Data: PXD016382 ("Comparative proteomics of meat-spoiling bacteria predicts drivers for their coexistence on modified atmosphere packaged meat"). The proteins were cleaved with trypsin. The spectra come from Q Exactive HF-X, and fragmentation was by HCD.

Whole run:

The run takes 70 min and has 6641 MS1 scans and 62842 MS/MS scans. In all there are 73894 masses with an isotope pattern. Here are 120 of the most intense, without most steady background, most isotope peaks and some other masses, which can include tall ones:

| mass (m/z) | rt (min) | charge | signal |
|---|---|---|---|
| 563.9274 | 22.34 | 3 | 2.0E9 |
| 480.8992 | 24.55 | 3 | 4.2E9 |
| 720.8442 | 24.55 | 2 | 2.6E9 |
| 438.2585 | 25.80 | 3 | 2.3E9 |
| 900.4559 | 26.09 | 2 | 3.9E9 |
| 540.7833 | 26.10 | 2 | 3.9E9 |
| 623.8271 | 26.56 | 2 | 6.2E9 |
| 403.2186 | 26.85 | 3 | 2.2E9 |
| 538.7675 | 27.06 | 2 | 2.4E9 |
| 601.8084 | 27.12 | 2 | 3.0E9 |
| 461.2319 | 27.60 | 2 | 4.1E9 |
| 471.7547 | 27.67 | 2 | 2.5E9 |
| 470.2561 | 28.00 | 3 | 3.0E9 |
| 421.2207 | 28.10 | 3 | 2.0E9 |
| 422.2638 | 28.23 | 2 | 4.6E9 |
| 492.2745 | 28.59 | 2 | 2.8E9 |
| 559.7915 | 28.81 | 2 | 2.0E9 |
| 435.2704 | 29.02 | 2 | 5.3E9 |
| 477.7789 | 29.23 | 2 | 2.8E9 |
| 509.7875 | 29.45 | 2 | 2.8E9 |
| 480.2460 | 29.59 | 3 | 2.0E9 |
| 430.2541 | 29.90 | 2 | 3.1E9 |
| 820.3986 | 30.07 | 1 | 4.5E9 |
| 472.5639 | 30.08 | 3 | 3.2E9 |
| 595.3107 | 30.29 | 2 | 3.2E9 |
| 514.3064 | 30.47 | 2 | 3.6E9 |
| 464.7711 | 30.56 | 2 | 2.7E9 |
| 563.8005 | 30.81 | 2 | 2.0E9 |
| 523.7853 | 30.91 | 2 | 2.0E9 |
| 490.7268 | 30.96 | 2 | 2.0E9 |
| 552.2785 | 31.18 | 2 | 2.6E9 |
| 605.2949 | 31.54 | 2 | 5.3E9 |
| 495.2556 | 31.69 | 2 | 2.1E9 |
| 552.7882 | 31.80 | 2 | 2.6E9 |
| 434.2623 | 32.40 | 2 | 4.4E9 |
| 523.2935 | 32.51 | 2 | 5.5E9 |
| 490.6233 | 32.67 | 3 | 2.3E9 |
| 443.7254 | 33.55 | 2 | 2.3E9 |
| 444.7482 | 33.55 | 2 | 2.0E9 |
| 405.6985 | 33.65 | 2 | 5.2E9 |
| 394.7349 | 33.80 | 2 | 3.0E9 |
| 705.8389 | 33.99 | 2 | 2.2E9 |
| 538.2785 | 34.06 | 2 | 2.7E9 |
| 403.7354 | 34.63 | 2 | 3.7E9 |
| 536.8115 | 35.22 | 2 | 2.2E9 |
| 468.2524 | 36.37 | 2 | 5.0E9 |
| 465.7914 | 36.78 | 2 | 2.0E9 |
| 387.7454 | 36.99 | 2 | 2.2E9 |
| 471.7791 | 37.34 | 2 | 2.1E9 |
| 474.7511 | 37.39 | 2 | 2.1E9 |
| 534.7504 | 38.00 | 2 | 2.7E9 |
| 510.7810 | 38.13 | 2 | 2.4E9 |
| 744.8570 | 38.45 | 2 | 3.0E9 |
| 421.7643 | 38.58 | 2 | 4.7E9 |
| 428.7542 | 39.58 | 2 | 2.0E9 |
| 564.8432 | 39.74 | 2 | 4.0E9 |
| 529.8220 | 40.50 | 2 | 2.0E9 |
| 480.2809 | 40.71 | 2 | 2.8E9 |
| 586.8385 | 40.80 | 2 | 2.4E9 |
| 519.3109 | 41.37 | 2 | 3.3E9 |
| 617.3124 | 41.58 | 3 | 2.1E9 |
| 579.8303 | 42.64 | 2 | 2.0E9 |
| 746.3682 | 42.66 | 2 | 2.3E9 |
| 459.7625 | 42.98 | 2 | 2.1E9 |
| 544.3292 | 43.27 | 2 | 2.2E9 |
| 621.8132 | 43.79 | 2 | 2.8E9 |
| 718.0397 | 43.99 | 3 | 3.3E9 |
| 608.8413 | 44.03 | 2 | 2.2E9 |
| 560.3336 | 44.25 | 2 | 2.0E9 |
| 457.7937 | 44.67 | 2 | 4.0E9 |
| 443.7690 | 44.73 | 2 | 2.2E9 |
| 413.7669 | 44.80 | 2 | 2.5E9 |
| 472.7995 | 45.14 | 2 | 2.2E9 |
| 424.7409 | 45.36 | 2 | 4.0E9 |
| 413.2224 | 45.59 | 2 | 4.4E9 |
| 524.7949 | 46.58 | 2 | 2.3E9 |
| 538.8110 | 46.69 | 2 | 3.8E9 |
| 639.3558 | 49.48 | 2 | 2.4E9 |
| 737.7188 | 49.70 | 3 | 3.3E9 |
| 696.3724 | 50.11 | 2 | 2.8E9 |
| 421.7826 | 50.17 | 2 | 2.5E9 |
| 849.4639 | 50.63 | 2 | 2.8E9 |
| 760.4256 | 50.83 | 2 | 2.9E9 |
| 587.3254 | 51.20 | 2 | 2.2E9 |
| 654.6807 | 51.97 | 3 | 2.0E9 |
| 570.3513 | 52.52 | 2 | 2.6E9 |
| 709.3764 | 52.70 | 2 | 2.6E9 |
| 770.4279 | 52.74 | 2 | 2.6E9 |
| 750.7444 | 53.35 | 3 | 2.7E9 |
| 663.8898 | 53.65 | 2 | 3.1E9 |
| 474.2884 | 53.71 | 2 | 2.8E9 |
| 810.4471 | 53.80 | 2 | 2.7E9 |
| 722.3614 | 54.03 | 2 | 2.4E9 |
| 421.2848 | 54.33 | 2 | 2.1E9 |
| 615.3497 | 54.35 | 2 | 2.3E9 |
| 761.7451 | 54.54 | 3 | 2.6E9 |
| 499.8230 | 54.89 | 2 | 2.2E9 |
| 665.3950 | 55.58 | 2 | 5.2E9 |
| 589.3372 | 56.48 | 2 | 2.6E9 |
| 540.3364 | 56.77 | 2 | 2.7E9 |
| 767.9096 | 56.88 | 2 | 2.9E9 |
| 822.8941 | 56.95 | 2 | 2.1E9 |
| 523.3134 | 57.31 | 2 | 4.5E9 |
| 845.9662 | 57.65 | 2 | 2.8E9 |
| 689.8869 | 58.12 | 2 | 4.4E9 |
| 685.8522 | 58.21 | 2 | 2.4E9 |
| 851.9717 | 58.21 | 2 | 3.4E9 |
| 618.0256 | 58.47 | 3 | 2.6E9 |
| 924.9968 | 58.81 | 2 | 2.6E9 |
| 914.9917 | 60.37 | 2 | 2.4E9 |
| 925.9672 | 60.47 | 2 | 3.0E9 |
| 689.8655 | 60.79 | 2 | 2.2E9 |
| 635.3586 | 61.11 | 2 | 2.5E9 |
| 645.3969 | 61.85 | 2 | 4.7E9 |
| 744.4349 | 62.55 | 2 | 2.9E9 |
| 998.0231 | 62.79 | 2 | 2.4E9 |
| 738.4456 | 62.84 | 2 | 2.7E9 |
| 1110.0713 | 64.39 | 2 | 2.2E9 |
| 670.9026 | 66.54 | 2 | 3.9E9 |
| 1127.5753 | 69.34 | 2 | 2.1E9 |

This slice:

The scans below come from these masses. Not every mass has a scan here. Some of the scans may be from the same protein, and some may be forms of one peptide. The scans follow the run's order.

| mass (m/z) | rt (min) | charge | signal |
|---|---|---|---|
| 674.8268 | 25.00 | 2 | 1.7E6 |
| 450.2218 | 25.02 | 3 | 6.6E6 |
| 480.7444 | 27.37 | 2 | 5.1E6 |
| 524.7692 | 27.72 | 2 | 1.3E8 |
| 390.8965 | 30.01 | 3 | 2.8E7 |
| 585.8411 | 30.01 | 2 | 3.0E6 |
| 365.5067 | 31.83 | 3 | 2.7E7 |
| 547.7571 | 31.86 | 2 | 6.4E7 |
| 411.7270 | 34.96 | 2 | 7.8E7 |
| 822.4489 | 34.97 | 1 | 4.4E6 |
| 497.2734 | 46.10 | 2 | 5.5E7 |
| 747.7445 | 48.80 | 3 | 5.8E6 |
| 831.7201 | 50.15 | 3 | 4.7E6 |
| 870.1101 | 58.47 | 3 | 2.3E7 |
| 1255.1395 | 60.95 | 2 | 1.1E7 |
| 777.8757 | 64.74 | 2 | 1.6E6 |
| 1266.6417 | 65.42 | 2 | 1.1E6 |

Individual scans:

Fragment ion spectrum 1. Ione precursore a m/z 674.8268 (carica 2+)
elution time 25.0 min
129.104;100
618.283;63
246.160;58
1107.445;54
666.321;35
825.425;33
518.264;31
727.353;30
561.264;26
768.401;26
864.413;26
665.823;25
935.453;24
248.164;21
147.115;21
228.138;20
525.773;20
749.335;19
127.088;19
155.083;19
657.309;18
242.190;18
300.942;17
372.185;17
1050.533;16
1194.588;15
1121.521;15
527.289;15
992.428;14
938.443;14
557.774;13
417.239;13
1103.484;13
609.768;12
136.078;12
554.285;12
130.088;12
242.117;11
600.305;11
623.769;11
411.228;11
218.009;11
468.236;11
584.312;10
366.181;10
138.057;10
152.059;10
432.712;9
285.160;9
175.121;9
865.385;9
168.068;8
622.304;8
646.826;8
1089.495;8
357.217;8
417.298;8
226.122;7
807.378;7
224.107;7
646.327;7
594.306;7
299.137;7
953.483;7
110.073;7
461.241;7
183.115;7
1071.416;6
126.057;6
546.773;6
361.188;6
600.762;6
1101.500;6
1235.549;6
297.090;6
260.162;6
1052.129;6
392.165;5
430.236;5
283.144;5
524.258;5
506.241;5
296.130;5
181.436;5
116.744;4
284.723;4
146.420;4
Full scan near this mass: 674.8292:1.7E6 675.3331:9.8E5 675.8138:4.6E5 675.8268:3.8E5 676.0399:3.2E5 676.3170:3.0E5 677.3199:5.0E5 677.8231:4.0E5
What it could be: {"INGEAHGQMYTK": "firm"}
Protein: Gfo/Idh/MocA family oxidoreductase (RAK27_01730, A0AAW9JYF8)
Identified fragments:
m/z 110.07: immonium H
m/z 129.10: y1-H2O
m/z 130.09: y1-NH3
m/z 136.08: immonium Y
m/z 147.12: y1
m/z 228.14: b2
m/z 248.16: y2
m/z 285.16: b3
m/z 411.23: y3
m/z 432.71: y7^2
m/z 468.24: y8^2
m/z 524.26: y4-H2O
m/z 561.26: y10^2
m/z 594.31: a6
m/z 609.77: y11-NH3^2
m/z 618.28: y11^2
m/z 622.30: b6
m/z 665.82: precursor-H2O^2
m/z 666.32: precursor-NH3^2
m/z 727.35: y6
m/z 807.38: b8
m/z 864.41: y7
m/z 935.45: y8
m/z 1101.50: b10
m/z 1121.52: y10
Probably co-isolated: LKDQDQMEDAR, charge 2, m/z 674.82; its peaks: y1 175.12, b2 242.19, y2 246.16, b3 357.22, y3 361.19, b5 600.31, y6 749.34, y8 992.43, b9 1103.48, y9 1107.45, y10 1235.55

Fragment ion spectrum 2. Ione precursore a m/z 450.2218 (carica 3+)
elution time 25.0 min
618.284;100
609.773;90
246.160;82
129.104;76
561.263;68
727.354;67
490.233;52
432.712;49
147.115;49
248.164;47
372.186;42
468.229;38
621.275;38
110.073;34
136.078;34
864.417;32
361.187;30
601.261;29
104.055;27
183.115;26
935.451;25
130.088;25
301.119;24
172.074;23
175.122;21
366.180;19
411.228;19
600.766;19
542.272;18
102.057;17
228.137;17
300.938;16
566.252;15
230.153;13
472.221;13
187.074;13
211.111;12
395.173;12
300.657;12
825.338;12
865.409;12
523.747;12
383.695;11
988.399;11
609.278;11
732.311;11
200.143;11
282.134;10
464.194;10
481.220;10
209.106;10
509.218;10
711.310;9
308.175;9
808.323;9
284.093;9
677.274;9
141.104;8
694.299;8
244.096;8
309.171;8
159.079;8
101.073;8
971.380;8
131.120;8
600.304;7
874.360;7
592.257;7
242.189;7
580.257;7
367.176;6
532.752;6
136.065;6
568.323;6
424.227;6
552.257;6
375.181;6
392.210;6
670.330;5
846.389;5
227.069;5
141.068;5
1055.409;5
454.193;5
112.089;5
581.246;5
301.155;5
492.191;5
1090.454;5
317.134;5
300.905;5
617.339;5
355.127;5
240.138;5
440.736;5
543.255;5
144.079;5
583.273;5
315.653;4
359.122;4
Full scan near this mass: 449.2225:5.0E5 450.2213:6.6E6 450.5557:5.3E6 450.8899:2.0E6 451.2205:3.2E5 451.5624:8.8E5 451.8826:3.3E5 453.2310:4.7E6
The same neutral mass as scan 1, in a different charge state and at about the same time. Shared peaks include scan 1's y3, y6, y7, y7^2, y8, y8^2, y10^2 and y11^2.
What it could be: {"INGEAHGQMYTK": "firm"}
Protein: Gfo/Idh/MocA family oxidoreductase (RAK27_01730, A0AAW9JYF8)
Identified fragments:
m/z 101.07: immonium Q
m/z 102.06: immonium E
m/z 104.06: immonium M
m/z 110.07: immonium H
m/z 129.10: y1-H2O
m/z 130.09: y1-NH3
m/z 136.08: immonium Y
m/z 144.08: internal NG-CO
m/z 147.12: y1
m/z 159.08: internal GE-CO
m/z 172.07: internal NG
m/z 187.07: internal GE
m/z 200.14: a2
m/z 209.11: internal AH
m/z 211.11: b2-NH3
m/z 228.14: b2
m/z 230.15: y2-H2O
m/z 248.16: y2
m/z 301.12: internal NGE
m/z 317.13: internal GQM
m/z 395.17: internal GEAH
m/z 411.23: y3
m/z 432.71: y7^2
m/z 454.19: internal HGQM
m/z 468.23: y8^2
m/z 523.75: y9-H2O^2
m/z 532.75: y9^2
m/z 542.27: y4
m/z 552.26: y10-H2O^2
m/z 561.26: y10^2
m/z 609.28: y11-H2O^2
m/z 609.77: y11-NH3^2
m/z 618.28: y11^2
m/z 670.33: y5
m/z 727.35: y6
m/z 864.42: y7
m/z 935.45: y8
Probably co-isolated: LKDQDQMEDAR, charge 3, m/z 450.22; its peaks: y1 175.12, b2 242.19, y2 246.16, y3 361.19, y4 490.23, b5 600.30, y5 621.28

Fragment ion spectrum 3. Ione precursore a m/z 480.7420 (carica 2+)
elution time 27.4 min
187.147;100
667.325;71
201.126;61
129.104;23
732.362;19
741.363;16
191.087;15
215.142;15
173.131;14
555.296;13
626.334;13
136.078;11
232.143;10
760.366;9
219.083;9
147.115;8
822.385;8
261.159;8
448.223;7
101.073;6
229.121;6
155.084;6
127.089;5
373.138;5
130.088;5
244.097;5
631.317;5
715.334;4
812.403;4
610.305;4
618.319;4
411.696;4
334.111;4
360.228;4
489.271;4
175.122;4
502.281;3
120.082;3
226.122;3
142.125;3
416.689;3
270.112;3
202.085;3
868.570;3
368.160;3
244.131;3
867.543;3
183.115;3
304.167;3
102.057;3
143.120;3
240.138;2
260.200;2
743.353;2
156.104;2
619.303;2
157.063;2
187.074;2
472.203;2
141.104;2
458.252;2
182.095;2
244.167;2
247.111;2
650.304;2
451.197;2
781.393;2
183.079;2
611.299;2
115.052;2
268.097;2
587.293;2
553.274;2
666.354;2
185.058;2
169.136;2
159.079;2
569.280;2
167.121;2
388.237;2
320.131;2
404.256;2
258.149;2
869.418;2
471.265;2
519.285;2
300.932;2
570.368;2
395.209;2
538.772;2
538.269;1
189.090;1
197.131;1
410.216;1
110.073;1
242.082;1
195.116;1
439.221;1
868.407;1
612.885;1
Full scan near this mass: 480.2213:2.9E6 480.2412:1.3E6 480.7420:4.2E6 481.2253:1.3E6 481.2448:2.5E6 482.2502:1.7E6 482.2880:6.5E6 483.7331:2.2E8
What it could be: {"DINEEVNK": "firm"}
Protein: Amino acid ABC transporter ATP-binding protein (RAK27_05965, A0AAW9K379)
Identified fragments:
m/z 102.06: immonium E
m/z 129.10: y1-H2O
m/z 130.09: y1-NH3
m/z 147.12: y1
m/z 201.13: a2
m/z 229.12: b2
m/z 244.13: y2-NH3
m/z 261.16: y2
m/z 360.23: y3
m/z 373.14: internal NEE
m/z 471.27: y4-H2O
m/z 489.27: y4
m/z 618.32: y5
m/z 715.33: y6-NH3
m/z 732.36: y6

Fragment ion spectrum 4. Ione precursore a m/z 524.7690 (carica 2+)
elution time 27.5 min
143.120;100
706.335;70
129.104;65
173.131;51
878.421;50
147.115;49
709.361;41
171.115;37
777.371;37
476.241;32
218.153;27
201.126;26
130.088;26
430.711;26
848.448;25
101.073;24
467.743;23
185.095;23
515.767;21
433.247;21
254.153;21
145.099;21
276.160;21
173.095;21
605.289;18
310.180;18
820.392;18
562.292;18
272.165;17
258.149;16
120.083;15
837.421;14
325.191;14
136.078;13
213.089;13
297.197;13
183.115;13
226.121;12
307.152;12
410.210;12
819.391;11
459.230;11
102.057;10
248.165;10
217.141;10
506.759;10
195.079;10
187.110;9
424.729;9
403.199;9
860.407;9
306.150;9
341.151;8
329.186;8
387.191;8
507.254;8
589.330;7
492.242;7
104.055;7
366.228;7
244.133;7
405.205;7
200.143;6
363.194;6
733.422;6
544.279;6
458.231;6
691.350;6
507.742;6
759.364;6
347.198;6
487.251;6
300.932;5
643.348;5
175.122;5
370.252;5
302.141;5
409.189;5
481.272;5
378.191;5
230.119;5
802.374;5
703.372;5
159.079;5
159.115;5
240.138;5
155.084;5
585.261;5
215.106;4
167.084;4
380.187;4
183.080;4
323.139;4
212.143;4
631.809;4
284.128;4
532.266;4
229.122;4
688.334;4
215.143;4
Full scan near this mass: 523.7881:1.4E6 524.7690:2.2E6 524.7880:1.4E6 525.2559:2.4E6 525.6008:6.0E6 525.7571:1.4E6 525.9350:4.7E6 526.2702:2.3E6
What it could be: {"GLTATEAEEK": "firm"}
Protein: Amino acid ABC transporter ATP-binding protein (RAK27_05965, A0AAW9K379)
Identified fragments:
m/z 102.06: immonium E
m/z 129.10: y1-H2O
m/z 130.09: y1-NH3
m/z 143.12: a2
m/z 147.12: y1
m/z 171.12: b2
m/z 254.15: b3-H2O
m/z 258.15: y2-H2O
m/z 272.17: b3
m/z 276.16: y2
m/z 284.13: internal ATE-H2O
m/z 302.14: internal ATE
m/z 325.19: b4-H2O
m/z 380.19: y7-H2O^2
m/z 387.19: y3-H2O
m/z 405.21: y3
m/z 430.71: y8-H2O^2
m/z 458.23: y4-H2O
m/z 476.24: y4
m/z 487.25: y9-H2O^2
m/z 515.77: precursor-H2O^2
m/z 605.29: y5
m/z 706.34: y6
m/z 759.36: y7-H2O
m/z 777.37: y7
m/z 860.41: y8-H2O
m/z 878.42: y8

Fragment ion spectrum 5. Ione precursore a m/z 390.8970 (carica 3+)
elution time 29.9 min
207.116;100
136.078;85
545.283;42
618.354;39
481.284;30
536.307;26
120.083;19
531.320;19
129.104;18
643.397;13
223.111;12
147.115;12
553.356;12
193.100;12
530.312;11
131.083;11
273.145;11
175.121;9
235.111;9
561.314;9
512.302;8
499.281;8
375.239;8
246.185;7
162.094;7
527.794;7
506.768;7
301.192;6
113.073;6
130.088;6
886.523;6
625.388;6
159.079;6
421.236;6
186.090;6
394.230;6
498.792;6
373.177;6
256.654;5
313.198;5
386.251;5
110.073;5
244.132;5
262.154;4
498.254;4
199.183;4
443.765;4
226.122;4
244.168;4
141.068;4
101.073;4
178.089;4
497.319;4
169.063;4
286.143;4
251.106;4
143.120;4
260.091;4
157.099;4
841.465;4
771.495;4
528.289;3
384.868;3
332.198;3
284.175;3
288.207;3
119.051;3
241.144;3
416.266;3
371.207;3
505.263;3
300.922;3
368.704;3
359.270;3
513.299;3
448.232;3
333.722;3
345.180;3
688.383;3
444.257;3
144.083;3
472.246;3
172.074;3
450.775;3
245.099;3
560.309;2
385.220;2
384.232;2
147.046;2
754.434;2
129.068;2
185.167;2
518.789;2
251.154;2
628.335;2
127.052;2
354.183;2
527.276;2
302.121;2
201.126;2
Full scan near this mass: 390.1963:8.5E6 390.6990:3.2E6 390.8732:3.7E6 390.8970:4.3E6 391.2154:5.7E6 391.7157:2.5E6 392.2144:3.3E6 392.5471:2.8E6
What it could be: {"VGQDKLNQLR": "firm"}
Protein: Amino acid ABC transporter ATP-binding protein (RAK27_05965, A0AAW9K379)
Identified fragments:
m/z 101.07: immonium Q
m/z 129.10: a2
m/z 157.10: b2
m/z 175.12: y1
m/z 288.21: y2
m/z 385.22: precursor-NH3^3
m/z 386.25: y6^2
m/z 416.27: y3
m/z 443.77: y7^2
m/z 498.79: y8-H2O^2
m/z 499.28: y8-NH3^2
m/z 527.79: y9-NH3^2
m/z 528.29: b5
m/z 530.31: y4
m/z 536.31: y9^2
m/z 643.40: y5
m/z 771.50: y6
m/z 886.52: y7
Probably co-isolated: GTGNSELHLSR, charge 3, m/z 390.87; its peaks: b2 159.08, y2 262.15, y3 375.24, y4 512.30, y5 625.39, y6 754.43, y7 841.47

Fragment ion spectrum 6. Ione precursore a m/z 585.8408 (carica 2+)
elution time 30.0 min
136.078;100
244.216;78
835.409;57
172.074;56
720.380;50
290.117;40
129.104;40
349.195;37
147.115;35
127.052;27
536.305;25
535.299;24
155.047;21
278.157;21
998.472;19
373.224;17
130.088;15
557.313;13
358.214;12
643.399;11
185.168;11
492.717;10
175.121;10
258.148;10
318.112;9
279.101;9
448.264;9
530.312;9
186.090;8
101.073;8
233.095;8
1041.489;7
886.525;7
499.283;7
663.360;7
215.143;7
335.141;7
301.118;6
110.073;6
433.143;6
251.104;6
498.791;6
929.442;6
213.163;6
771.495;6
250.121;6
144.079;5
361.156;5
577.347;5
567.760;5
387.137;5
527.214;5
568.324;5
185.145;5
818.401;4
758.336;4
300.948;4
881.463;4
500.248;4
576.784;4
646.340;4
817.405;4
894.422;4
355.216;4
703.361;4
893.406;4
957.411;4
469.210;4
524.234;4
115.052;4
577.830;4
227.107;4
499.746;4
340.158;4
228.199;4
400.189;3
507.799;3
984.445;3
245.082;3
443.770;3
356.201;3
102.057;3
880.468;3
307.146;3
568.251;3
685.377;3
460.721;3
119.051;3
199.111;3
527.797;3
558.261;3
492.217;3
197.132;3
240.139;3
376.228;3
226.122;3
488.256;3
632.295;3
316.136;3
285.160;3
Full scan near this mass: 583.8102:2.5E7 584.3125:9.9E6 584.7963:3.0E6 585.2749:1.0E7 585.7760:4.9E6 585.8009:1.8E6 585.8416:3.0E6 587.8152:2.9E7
The same neutral mass as scan 5, at another charge and at about the same time. Shared peaks include scan 5's y1, y4, y5, y6, y7, y7^2 and y9^2.
What it could be: {"VGQDKLNQLR": "good"}
Protein: Amino acid ABC transporter ATP-binding protein (RAK27_05965, A0AAW9K379)
Identified fragments:
m/z 101.07: immonium Q
m/z 129.10: a2
m/z 175.12: y1
m/z 285.16: b3
m/z 400.19: b4
m/z 443.77: y7^2
m/z 498.79: y8-H2O^2
m/z 499.28: y8-NH3^2
m/z 507.80: y8^2
m/z 527.80: y9-NH3^2
m/z 530.31: y4
m/z 536.31: y9^2
m/z 643.40: y5
m/z 771.50: y6
m/z 886.53: y7

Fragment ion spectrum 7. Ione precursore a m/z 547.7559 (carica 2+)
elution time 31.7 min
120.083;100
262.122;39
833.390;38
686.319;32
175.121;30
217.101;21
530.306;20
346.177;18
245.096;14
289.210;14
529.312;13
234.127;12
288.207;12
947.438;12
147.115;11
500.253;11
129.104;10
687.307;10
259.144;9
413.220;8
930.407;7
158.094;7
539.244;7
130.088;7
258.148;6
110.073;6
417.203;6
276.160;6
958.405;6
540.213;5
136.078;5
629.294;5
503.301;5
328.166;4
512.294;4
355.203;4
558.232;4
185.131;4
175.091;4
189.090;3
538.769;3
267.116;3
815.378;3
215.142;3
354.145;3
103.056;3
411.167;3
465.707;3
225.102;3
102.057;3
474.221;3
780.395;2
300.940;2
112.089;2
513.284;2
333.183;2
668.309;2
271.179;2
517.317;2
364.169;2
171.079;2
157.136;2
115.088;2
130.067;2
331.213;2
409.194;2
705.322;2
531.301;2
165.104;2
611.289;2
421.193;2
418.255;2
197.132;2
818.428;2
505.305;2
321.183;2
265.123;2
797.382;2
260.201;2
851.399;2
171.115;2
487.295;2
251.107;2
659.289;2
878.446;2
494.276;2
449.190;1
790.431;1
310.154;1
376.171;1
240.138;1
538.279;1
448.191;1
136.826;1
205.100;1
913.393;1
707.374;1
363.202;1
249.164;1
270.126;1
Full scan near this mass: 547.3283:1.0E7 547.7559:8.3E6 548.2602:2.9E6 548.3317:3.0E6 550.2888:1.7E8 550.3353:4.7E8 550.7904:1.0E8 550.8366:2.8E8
What it could be: {"FNFGESHEK": "firm"}
Protein: UPF0297 protein RAK27_16530 (RAK27_16530, A0AAW9K6B0)
Identified fragments:
m/z 102.06: immonium E
m/z 110.07: immonium H
m/z 120.08: immonium F
m/z 129.10: y1-H2O
m/z 130.09: y1-NH3
m/z 147.12: y1
m/z 205.10: internal FG
m/z 225.10: internal SH
m/z 234.13: a2
m/z 245.10: b2-NH3
m/z 258.15: y2-H2O
m/z 262.12: b2
m/z 276.16: y2
m/z 354.15: internal ESH
m/z 409.19: b3
m/z 411.17: internal GESH
m/z 413.22: y3
m/z 417.20: y7^2
m/z 448.19: internal NFGE
m/z 449.19: b4-NH3
m/z 465.71: y8-NH3^2
m/z 474.22: y8^2
m/z 500.25: y4
m/z 539.24: precursor-NH3^2
m/z 611.29: y5-H2O
m/z 629.29: y5
m/z 668.31: y6-H2O
m/z 686.32: y6
m/z 815.38: y7-H2O
m/z 833.39: y7
m/z 930.41: y8-NH3
m/z 947.44: y8

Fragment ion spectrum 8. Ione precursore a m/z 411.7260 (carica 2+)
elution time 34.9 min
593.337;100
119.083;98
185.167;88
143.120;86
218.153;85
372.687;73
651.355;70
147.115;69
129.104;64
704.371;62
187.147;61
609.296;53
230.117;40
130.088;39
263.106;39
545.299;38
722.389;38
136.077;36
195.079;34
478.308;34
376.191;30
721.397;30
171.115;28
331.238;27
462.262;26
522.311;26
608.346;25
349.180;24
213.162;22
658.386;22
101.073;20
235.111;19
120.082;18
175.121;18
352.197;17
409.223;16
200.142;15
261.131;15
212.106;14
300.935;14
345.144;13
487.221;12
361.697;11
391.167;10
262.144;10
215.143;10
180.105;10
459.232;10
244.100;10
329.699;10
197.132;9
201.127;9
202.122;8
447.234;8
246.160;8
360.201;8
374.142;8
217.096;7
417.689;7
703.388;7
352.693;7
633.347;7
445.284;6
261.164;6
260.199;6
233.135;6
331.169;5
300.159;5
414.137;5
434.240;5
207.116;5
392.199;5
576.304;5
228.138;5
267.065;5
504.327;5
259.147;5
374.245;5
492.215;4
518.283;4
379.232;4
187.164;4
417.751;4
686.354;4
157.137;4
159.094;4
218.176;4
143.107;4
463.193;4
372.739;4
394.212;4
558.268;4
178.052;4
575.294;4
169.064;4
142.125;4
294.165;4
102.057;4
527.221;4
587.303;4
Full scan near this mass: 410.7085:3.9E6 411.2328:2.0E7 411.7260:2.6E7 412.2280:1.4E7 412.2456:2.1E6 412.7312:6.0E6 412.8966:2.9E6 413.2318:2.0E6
What it could be: {"TQDFLAK": "firm"}
Protein: Amino acid ABC transporter ATP-binding protein (RAK27_05965, A0AAW9K379)
Identified fragments:
m/z 101.07: immonium Q
m/z 120.08: immonium F
m/z 129.10: y1-H2O
m/z 130.09: y1-NH3
m/z 147.12: y1
m/z 200.14: y2-H2O
m/z 201.13: y2-NH3
m/z 202.12: a2
m/z 212.11: b2-H2O
m/z 218.15: y2
m/z 230.12: b2
m/z 331.24: y3
m/z 345.14: b3
m/z 352.20: y6-H2O^2
m/z 376.19: internal DFL
m/z 391.17: internal QDF
m/z 478.31: y4
m/z 492.22: b4
m/z 576.30: y5-NH3
m/z 593.34: y5
m/z 703.39: y6-H2O
m/z 704.37: y6-NH3
m/z 721.40: y6

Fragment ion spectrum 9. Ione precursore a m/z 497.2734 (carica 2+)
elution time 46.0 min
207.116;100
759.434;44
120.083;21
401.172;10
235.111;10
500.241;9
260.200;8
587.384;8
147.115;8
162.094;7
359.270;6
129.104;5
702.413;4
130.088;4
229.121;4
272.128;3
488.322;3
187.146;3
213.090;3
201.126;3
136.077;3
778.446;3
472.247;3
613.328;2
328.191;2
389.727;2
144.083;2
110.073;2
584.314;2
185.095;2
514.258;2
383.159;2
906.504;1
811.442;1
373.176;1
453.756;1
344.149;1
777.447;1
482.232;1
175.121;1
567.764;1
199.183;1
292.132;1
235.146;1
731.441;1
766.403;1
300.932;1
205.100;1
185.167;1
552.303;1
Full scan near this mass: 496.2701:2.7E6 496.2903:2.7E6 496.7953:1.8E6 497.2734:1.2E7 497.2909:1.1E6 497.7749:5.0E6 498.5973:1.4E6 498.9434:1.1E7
What it could be: {"SFGDVEVLK": "firm"}
Protein: Amino acid ABC transporter ATP-binding protein (RAK27_05965, A0AAW9K379)
Identified fragments:
m/z 120.08: immonium F
m/z 129.10: y1-H2O
m/z 130.09: y1-NH3
m/z 147.12: y1
m/z 201.13: internal VE-CO
m/z 205.10: internal FG
m/z 207.12: a2
m/z 229.12: internal VE
m/z 235.11: b2
m/z 260.20: y2
m/z 272.13: internal GDV
m/z 292.13: b3
m/z 328.19: internal VEV
m/z 344.15: internal DVE
m/z 359.27: y3
m/z 401.17: internal GDVE
m/z 453.76: y8^2
m/z 587.38: y5
m/z 702.41: y6
m/z 759.43: y7
m/z 906.50: y8

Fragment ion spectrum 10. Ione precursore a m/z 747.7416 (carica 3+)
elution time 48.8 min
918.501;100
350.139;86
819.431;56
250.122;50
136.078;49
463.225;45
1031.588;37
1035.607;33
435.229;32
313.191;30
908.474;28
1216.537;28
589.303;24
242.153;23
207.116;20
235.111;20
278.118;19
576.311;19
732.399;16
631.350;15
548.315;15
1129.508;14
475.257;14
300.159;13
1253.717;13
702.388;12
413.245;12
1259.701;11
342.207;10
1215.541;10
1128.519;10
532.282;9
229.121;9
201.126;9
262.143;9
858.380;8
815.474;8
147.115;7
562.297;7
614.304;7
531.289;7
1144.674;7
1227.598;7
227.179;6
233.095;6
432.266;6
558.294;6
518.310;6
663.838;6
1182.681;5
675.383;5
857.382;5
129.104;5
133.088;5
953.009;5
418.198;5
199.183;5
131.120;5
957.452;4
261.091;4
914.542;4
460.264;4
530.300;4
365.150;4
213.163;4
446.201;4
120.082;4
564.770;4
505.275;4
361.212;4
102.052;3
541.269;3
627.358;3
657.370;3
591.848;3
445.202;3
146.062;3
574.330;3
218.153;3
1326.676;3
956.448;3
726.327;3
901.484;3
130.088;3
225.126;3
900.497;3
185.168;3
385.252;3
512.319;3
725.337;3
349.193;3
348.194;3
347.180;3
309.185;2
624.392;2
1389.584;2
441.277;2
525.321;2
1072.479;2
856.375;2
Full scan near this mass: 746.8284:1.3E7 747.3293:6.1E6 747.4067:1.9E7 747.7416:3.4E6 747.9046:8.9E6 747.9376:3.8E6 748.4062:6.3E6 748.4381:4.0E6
What it could be: {"DINEEVNKGEVVVIIGPSGSGK picked at isotope +1": "good"}
Protein: Amino acid ABC transporter ATP-binding protein (RAK27_05965, A0AAW9K379)
Identified fragments:
m/z 129.10: y1-H2O
m/z 130.09: y1-NH3
m/z 147.12: y1
m/z 201.13: a2
m/z 229.12: b2
m/z 348.19: y4
m/z 418.20: y5-NH3
m/z 435.23: y5
m/z 463.23: b8-NH3^2
m/z 532.28: y6
m/z 564.77: b10^2
m/z 589.30: y7
m/z 614.30: b11^2
m/z 663.84: b12^2
m/z 702.39: y8
m/z 815.47: y9
m/z 914.54: y10
m/z 1227.60: b11
m/z 1326.68: b12

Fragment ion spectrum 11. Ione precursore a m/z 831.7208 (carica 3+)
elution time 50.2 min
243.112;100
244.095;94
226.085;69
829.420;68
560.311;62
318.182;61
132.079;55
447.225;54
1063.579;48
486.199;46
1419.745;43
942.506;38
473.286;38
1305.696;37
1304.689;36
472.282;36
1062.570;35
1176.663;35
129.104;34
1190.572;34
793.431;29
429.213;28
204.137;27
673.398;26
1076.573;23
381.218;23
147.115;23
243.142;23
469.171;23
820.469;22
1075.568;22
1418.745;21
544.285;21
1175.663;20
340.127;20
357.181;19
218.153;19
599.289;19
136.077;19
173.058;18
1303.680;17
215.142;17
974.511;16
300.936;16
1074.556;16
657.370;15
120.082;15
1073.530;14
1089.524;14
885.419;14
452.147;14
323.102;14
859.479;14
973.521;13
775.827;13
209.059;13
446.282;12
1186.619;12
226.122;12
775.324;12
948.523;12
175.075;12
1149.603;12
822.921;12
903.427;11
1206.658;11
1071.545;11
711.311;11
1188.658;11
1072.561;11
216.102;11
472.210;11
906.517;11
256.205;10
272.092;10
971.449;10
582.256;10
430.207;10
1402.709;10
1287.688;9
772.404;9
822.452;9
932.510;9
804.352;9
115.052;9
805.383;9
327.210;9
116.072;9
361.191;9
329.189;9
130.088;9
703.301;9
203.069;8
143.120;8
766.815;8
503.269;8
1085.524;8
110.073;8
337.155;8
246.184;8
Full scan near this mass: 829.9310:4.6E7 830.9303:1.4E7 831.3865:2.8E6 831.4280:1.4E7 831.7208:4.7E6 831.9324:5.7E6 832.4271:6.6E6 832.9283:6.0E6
What it could be: {"DSSYLHTVC(cam)ENNELGDIYYAK picked at isotope +2": "firm"}
Protein: Gfo/Idh/MocA family oxidoreductase (RAK27_01730, A0AAW9JYF8)
Identified fragments:
m/z 110.07: immonium H
m/z 129.10: y1-H2O
m/z 130.09: y1-NH3
m/z 136.08: immonium Y
m/z 147.12: y1
m/z 175.08: a2
m/z 203.07: b2
m/z 218.15: y2
m/z 272.09: b3-H2O
m/z 329.19: y5^2
m/z 381.22: y3
m/z 544.29: y4
m/z 657.37: y5
m/z 766.82: b13-NH3^2
m/z 772.40: y6
m/z 775.32: b13^2
m/z 775.83: b13^2 M+1
m/z 829.42: y7
m/z 885.42: b8-H2O
m/z 903.43: b8
m/z 942.51: y8
m/z 1071.55: y9

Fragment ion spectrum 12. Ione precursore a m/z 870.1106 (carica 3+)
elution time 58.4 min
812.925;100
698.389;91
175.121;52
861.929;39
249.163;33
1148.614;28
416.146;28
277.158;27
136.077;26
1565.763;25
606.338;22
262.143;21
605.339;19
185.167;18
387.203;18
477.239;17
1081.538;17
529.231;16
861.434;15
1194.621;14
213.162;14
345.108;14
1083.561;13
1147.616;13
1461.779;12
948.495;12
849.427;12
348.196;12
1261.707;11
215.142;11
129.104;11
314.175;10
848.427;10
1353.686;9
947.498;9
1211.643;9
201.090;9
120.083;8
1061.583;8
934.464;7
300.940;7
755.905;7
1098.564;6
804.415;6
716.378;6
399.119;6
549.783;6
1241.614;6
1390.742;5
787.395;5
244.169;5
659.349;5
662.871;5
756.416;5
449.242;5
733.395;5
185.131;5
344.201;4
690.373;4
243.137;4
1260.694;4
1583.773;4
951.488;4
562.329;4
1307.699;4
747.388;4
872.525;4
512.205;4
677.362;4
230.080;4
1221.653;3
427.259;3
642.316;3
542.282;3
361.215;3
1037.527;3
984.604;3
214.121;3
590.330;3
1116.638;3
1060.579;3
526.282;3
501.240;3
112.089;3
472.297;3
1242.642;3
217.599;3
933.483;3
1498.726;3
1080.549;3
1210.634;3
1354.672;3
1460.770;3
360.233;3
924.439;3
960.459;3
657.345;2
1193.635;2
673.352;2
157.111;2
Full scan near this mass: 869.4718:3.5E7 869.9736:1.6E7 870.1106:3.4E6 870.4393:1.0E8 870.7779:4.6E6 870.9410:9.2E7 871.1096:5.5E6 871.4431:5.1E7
What it could be: {"VLFMDAGYIVEQGTPTEVFEHPK picked at isotope +1": "good"}
Protein: Amino acid ABC transporter ATP-binding protein (RAK27_05965, A0AAW9K379)
Identified fragments:
m/z 120.08: immonium F
m/z 129.10: y1-H2O
m/z 136.08: immonium Y
m/z 185.17: a2
m/z 213.16: b2
m/z 244.17: y2
m/z 360.23: b3
m/z 542.28: y9^2
m/z 657.35: y5
m/z 756.42: y6
m/z 1083.56: y9
m/z 1498.73: y13

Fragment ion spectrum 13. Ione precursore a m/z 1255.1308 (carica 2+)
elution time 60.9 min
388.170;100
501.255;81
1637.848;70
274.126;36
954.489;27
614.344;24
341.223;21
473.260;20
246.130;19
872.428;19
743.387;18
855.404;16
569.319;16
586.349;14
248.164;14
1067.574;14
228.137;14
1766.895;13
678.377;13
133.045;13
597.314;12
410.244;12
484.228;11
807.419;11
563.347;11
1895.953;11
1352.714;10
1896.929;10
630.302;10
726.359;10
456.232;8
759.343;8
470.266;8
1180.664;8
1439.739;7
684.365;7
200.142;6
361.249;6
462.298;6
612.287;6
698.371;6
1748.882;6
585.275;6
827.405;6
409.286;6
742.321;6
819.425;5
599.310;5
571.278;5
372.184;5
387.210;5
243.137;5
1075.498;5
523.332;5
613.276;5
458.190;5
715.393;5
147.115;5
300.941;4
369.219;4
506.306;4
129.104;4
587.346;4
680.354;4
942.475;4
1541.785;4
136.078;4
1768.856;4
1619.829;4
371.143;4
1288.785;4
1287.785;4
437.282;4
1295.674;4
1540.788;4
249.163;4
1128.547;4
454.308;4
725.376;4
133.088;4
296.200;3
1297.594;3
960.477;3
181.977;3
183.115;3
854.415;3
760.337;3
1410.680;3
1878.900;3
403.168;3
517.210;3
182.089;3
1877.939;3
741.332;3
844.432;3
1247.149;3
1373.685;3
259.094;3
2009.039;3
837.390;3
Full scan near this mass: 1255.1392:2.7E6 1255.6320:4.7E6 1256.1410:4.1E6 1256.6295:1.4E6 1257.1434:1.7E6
What it could be: {"C(cam)LNLLEEPTSGDIIFEDTTITK": "good"}
Protein: Amino acid ABC transporter ATP-binding protein (RAK27_05965, A0AAW9K379)
Identified fragments:
m/z 129.10: y1-H2O
m/z 133.05: a1
m/z 147.12: y1
m/z 200.14: internal LN-CO
m/z 228.14: internal LN
m/z 243.14: internal LE
m/z 246.13: a2
m/z 248.16: y2
m/z 259.09: internal EE
m/z 274.13: b2
m/z 341.22: internal LNL
m/z 361.25: y3
m/z 371.14: b3-NH3
m/z 372.18: internal LEE
m/z 388.17: b3
m/z 454.31: internal LNLL
m/z 458.19: internal PTSGD
m/z 462.30: y4
m/z 470.27: internal NLLE
m/z 473.26: a4
m/z 484.23: b4-NH3
m/z 501.26: b4
m/z 563.35: y5
m/z 571.28: internal PTSGDI
m/z 586.35: a5
m/z 597.31: b5-NH3
m/z 614.34: b5
m/z 678.38: y6
m/z 715.39: a6
m/z 725.38: b6-H2O
m/z 726.36: b6-NH3
m/z 743.39: b6
m/z 807.42: y7
m/z 819.43: y15^2
m/z 844.43: a7
m/z 854.42: b7-H2O
m/z 855.40: b7-NH3
m/z 872.43: b7
m/z 954.49: y8
m/z 1067.57: y9
m/z 1180.66: y10
m/z 1352.71: y12
m/z 1439.74: y13
m/z 1540.79: y14
m/z 1541.79: y14 M+1
m/z 1619.83: y15-H2O
m/z 1637.85: y15
m/z 1748.88: y16-H2O
m/z 1766.90: y16
m/z 1877.94: y17-H2O
m/z 1878.90: y17-NH3

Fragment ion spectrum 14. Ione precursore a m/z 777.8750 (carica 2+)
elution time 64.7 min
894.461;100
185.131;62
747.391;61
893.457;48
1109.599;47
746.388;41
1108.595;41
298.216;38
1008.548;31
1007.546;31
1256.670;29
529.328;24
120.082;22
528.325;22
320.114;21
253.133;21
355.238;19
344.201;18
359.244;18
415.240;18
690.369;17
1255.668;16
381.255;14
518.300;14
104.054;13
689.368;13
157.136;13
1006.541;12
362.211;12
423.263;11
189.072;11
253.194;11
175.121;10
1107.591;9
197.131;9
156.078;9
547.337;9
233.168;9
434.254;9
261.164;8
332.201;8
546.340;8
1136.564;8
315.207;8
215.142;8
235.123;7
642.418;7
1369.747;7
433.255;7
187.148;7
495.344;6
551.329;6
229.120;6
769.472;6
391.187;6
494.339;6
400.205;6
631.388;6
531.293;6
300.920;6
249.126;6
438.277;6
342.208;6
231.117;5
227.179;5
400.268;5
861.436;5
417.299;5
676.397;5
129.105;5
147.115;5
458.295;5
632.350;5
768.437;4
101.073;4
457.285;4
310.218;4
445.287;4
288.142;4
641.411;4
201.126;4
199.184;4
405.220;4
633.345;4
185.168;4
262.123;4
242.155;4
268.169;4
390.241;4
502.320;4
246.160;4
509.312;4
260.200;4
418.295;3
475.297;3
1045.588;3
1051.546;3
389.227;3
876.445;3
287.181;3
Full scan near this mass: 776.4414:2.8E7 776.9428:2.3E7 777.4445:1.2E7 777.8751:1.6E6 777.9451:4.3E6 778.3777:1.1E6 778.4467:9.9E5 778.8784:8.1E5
What it could be: {"MGMVFQSFNLFPH": "tentative"}
Protein: Amino acid ABC transporter ATP-binding protein (RAK27_05965, A0AAW9K379), if the peptide is right
Identified fragments:
m/z 101.07: immonium Q
m/z 104.05: immonium M
m/z 120.08: immonium F
m/z 156.08: y1
m/z 189.07: b2
m/z 235.12: y2-H2O
m/z 253.13: y2
m/z 320.11: b3
m/z 400.21: y3
m/z 861.44: y7
m/z 1136.56: y9

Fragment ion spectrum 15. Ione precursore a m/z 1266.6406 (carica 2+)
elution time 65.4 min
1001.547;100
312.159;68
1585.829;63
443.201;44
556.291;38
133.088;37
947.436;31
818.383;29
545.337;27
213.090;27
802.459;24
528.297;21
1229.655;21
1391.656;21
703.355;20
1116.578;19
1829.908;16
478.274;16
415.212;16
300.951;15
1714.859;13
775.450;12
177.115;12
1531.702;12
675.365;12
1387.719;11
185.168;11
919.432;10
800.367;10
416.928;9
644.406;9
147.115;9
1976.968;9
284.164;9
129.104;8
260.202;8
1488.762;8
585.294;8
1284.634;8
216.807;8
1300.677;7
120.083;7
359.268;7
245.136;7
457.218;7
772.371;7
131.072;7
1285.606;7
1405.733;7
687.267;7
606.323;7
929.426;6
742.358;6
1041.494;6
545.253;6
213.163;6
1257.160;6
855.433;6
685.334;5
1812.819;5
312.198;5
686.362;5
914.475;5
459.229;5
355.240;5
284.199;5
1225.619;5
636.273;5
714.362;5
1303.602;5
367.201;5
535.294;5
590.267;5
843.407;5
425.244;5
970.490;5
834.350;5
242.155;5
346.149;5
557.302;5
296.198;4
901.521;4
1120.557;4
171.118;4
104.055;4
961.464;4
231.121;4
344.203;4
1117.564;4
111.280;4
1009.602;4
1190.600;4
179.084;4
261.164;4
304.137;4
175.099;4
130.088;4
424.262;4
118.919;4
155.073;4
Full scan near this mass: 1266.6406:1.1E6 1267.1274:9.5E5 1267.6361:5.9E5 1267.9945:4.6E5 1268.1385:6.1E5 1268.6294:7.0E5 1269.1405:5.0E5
What it could be: {"PDVMLFDEPTSALDPEMVGEVLK": "firm"}
Protein: Amino acid ABC transporter ATP-binding protein (RAK27_05965, A0AAW9K379)
Identified fragments:
m/z 104.06: immonium M
m/z 120.08: immonium F
m/z 129.10: y1-H2O
m/z 130.09: y1-NH3
m/z 147.12: y1
m/z 185.17: internal VL-CO
m/z 213.09: b2
m/z 213.16: internal VL
m/z 245.14: internal ML
m/z 260.20: y2
m/z 261.16: internal LF
m/z 284.16: a3
m/z 312.16: b3
m/z 344.20: internal VML
m/z 346.15: internal DVM
m/z 359.27: y3
m/z 443.20: b4
m/z 457.22: internal PEMV
m/z 459.23: internal DVML
m/z 545.34: y5
m/z 556.29: b5
m/z 585.29: internal PTSALD
m/z 606.32: y11-H2O^2
m/z 644.41: y6
m/z 675.37: a6
m/z 685.33: b6-H2O
m/z 703.36: b6
m/z 775.45: y7
m/z 800.37: b7-H2O
m/z 818.38: b7
m/z 919.43: a8
m/z 929.43: b8-H2O
m/z 947.44: b8
m/z 1001.55: y9
m/z 1116.58: y10
m/z 1229.66: y11
m/z 1285.61: b12-H2O
m/z 1300.68: y12
m/z 1303.60: b12
m/z 1387.72: y13
m/z 1488.76: y14
m/z 1531.70: b14
m/z 1585.83: y15
m/z 1714.86: y16
m/z 1829.91: y17
m/z 1976.97: y18

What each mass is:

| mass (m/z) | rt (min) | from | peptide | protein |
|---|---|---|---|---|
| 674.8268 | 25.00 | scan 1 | INGEAHGQMYTK | Gfo/Idh/MocA family oxidoreductase (A0AAW9JYF8) |
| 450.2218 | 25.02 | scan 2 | INGEAHGQMYTK | Gfo/Idh/MocA family oxidoreductase (A0AAW9JYF8) |
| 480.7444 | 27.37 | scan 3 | DINEEVNK | Amino acid ABC transporter ATP-binding protein (A0AAW9K379) |
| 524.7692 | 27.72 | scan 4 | GLTATEAEEK | Amino acid ABC transporter ATP-binding protein (A0AAW9K379) |
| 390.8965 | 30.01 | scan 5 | VGQDKLNQLR | Amino acid ABC transporter ATP-binding protein (A0AAW9K379) |
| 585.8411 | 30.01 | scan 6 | VGQDKLNQLR | Amino acid ABC transporter ATP-binding protein (A0AAW9K379) |
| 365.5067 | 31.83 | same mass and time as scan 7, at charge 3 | FNFGESHEK | UPF0297 protein RAK27_16530 (A0AAW9K6B0) |
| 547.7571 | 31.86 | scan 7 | FNFGESHEK | UPF0297 protein RAK27_16530 (A0AAW9K6B0) |
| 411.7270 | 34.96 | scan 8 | TQDFLAK | Amino acid ABC transporter ATP-binding protein (A0AAW9K379) |
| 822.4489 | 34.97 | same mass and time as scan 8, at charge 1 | TQDFLAK | Amino acid ABC transporter ATP-binding protein (A0AAW9K379) |
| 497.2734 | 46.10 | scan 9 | SFGDVEVLK | Amino acid ABC transporter ATP-binding protein (A0AAW9K379) |
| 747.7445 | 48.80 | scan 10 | DINEEVNKGEVVVIIGPSGSGK picked at isotope +1 | Amino acid ABC transporter ATP-binding protein (A0AAW9K379) |
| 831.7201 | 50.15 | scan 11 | DSSYLHTVC(cam)ENNELGDIYYAK picked at isotope +2 | Gfo/Idh/MocA family oxidoreductase (A0AAW9JYF8) |
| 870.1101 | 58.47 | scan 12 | VLFMDAGYIVEQGTPTEVFEHPK picked at isotope +1 | Amino acid ABC transporter ATP-binding protein (A0AAW9K379) |
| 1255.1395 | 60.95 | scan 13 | C(cam)LNLLEEPTSGDIIFEDTTITK | Amino acid ABC transporter ATP-binding protein (A0AAW9K379) |
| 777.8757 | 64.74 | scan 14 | MGMVFQSFNLFPH (uncertain) | Amino acid ABC transporter ATP-binding protein (A0AAW9K379), if the peptide is right |
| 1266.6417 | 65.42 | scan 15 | PDVMLFDEPTSALDPEMVGEVLK | Amino acid ABC transporter ATP-binding protein (A0AAW9K379) |

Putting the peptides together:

- Scans 1, 2 and 11: 2 peptides of Gfo/Idh/MocA family oxidoreductase (RAK27_01730, A0AAW9JYF8). These scans cover residues 132-152 and 280-291 of its 359 residues.
- Scans 3, 4, 5, 6, 8, 9, 10, 12, 13 and 15: 9 peptides of Amino acid ABC transporter ATP-binding protein (RAK27_05965, A0AAW9K379). These scans cover residues 10-40, 46-77, 108-117, 156-178, 207-229 and 233-239 of its 241 residues. Scan 14 may belong here too.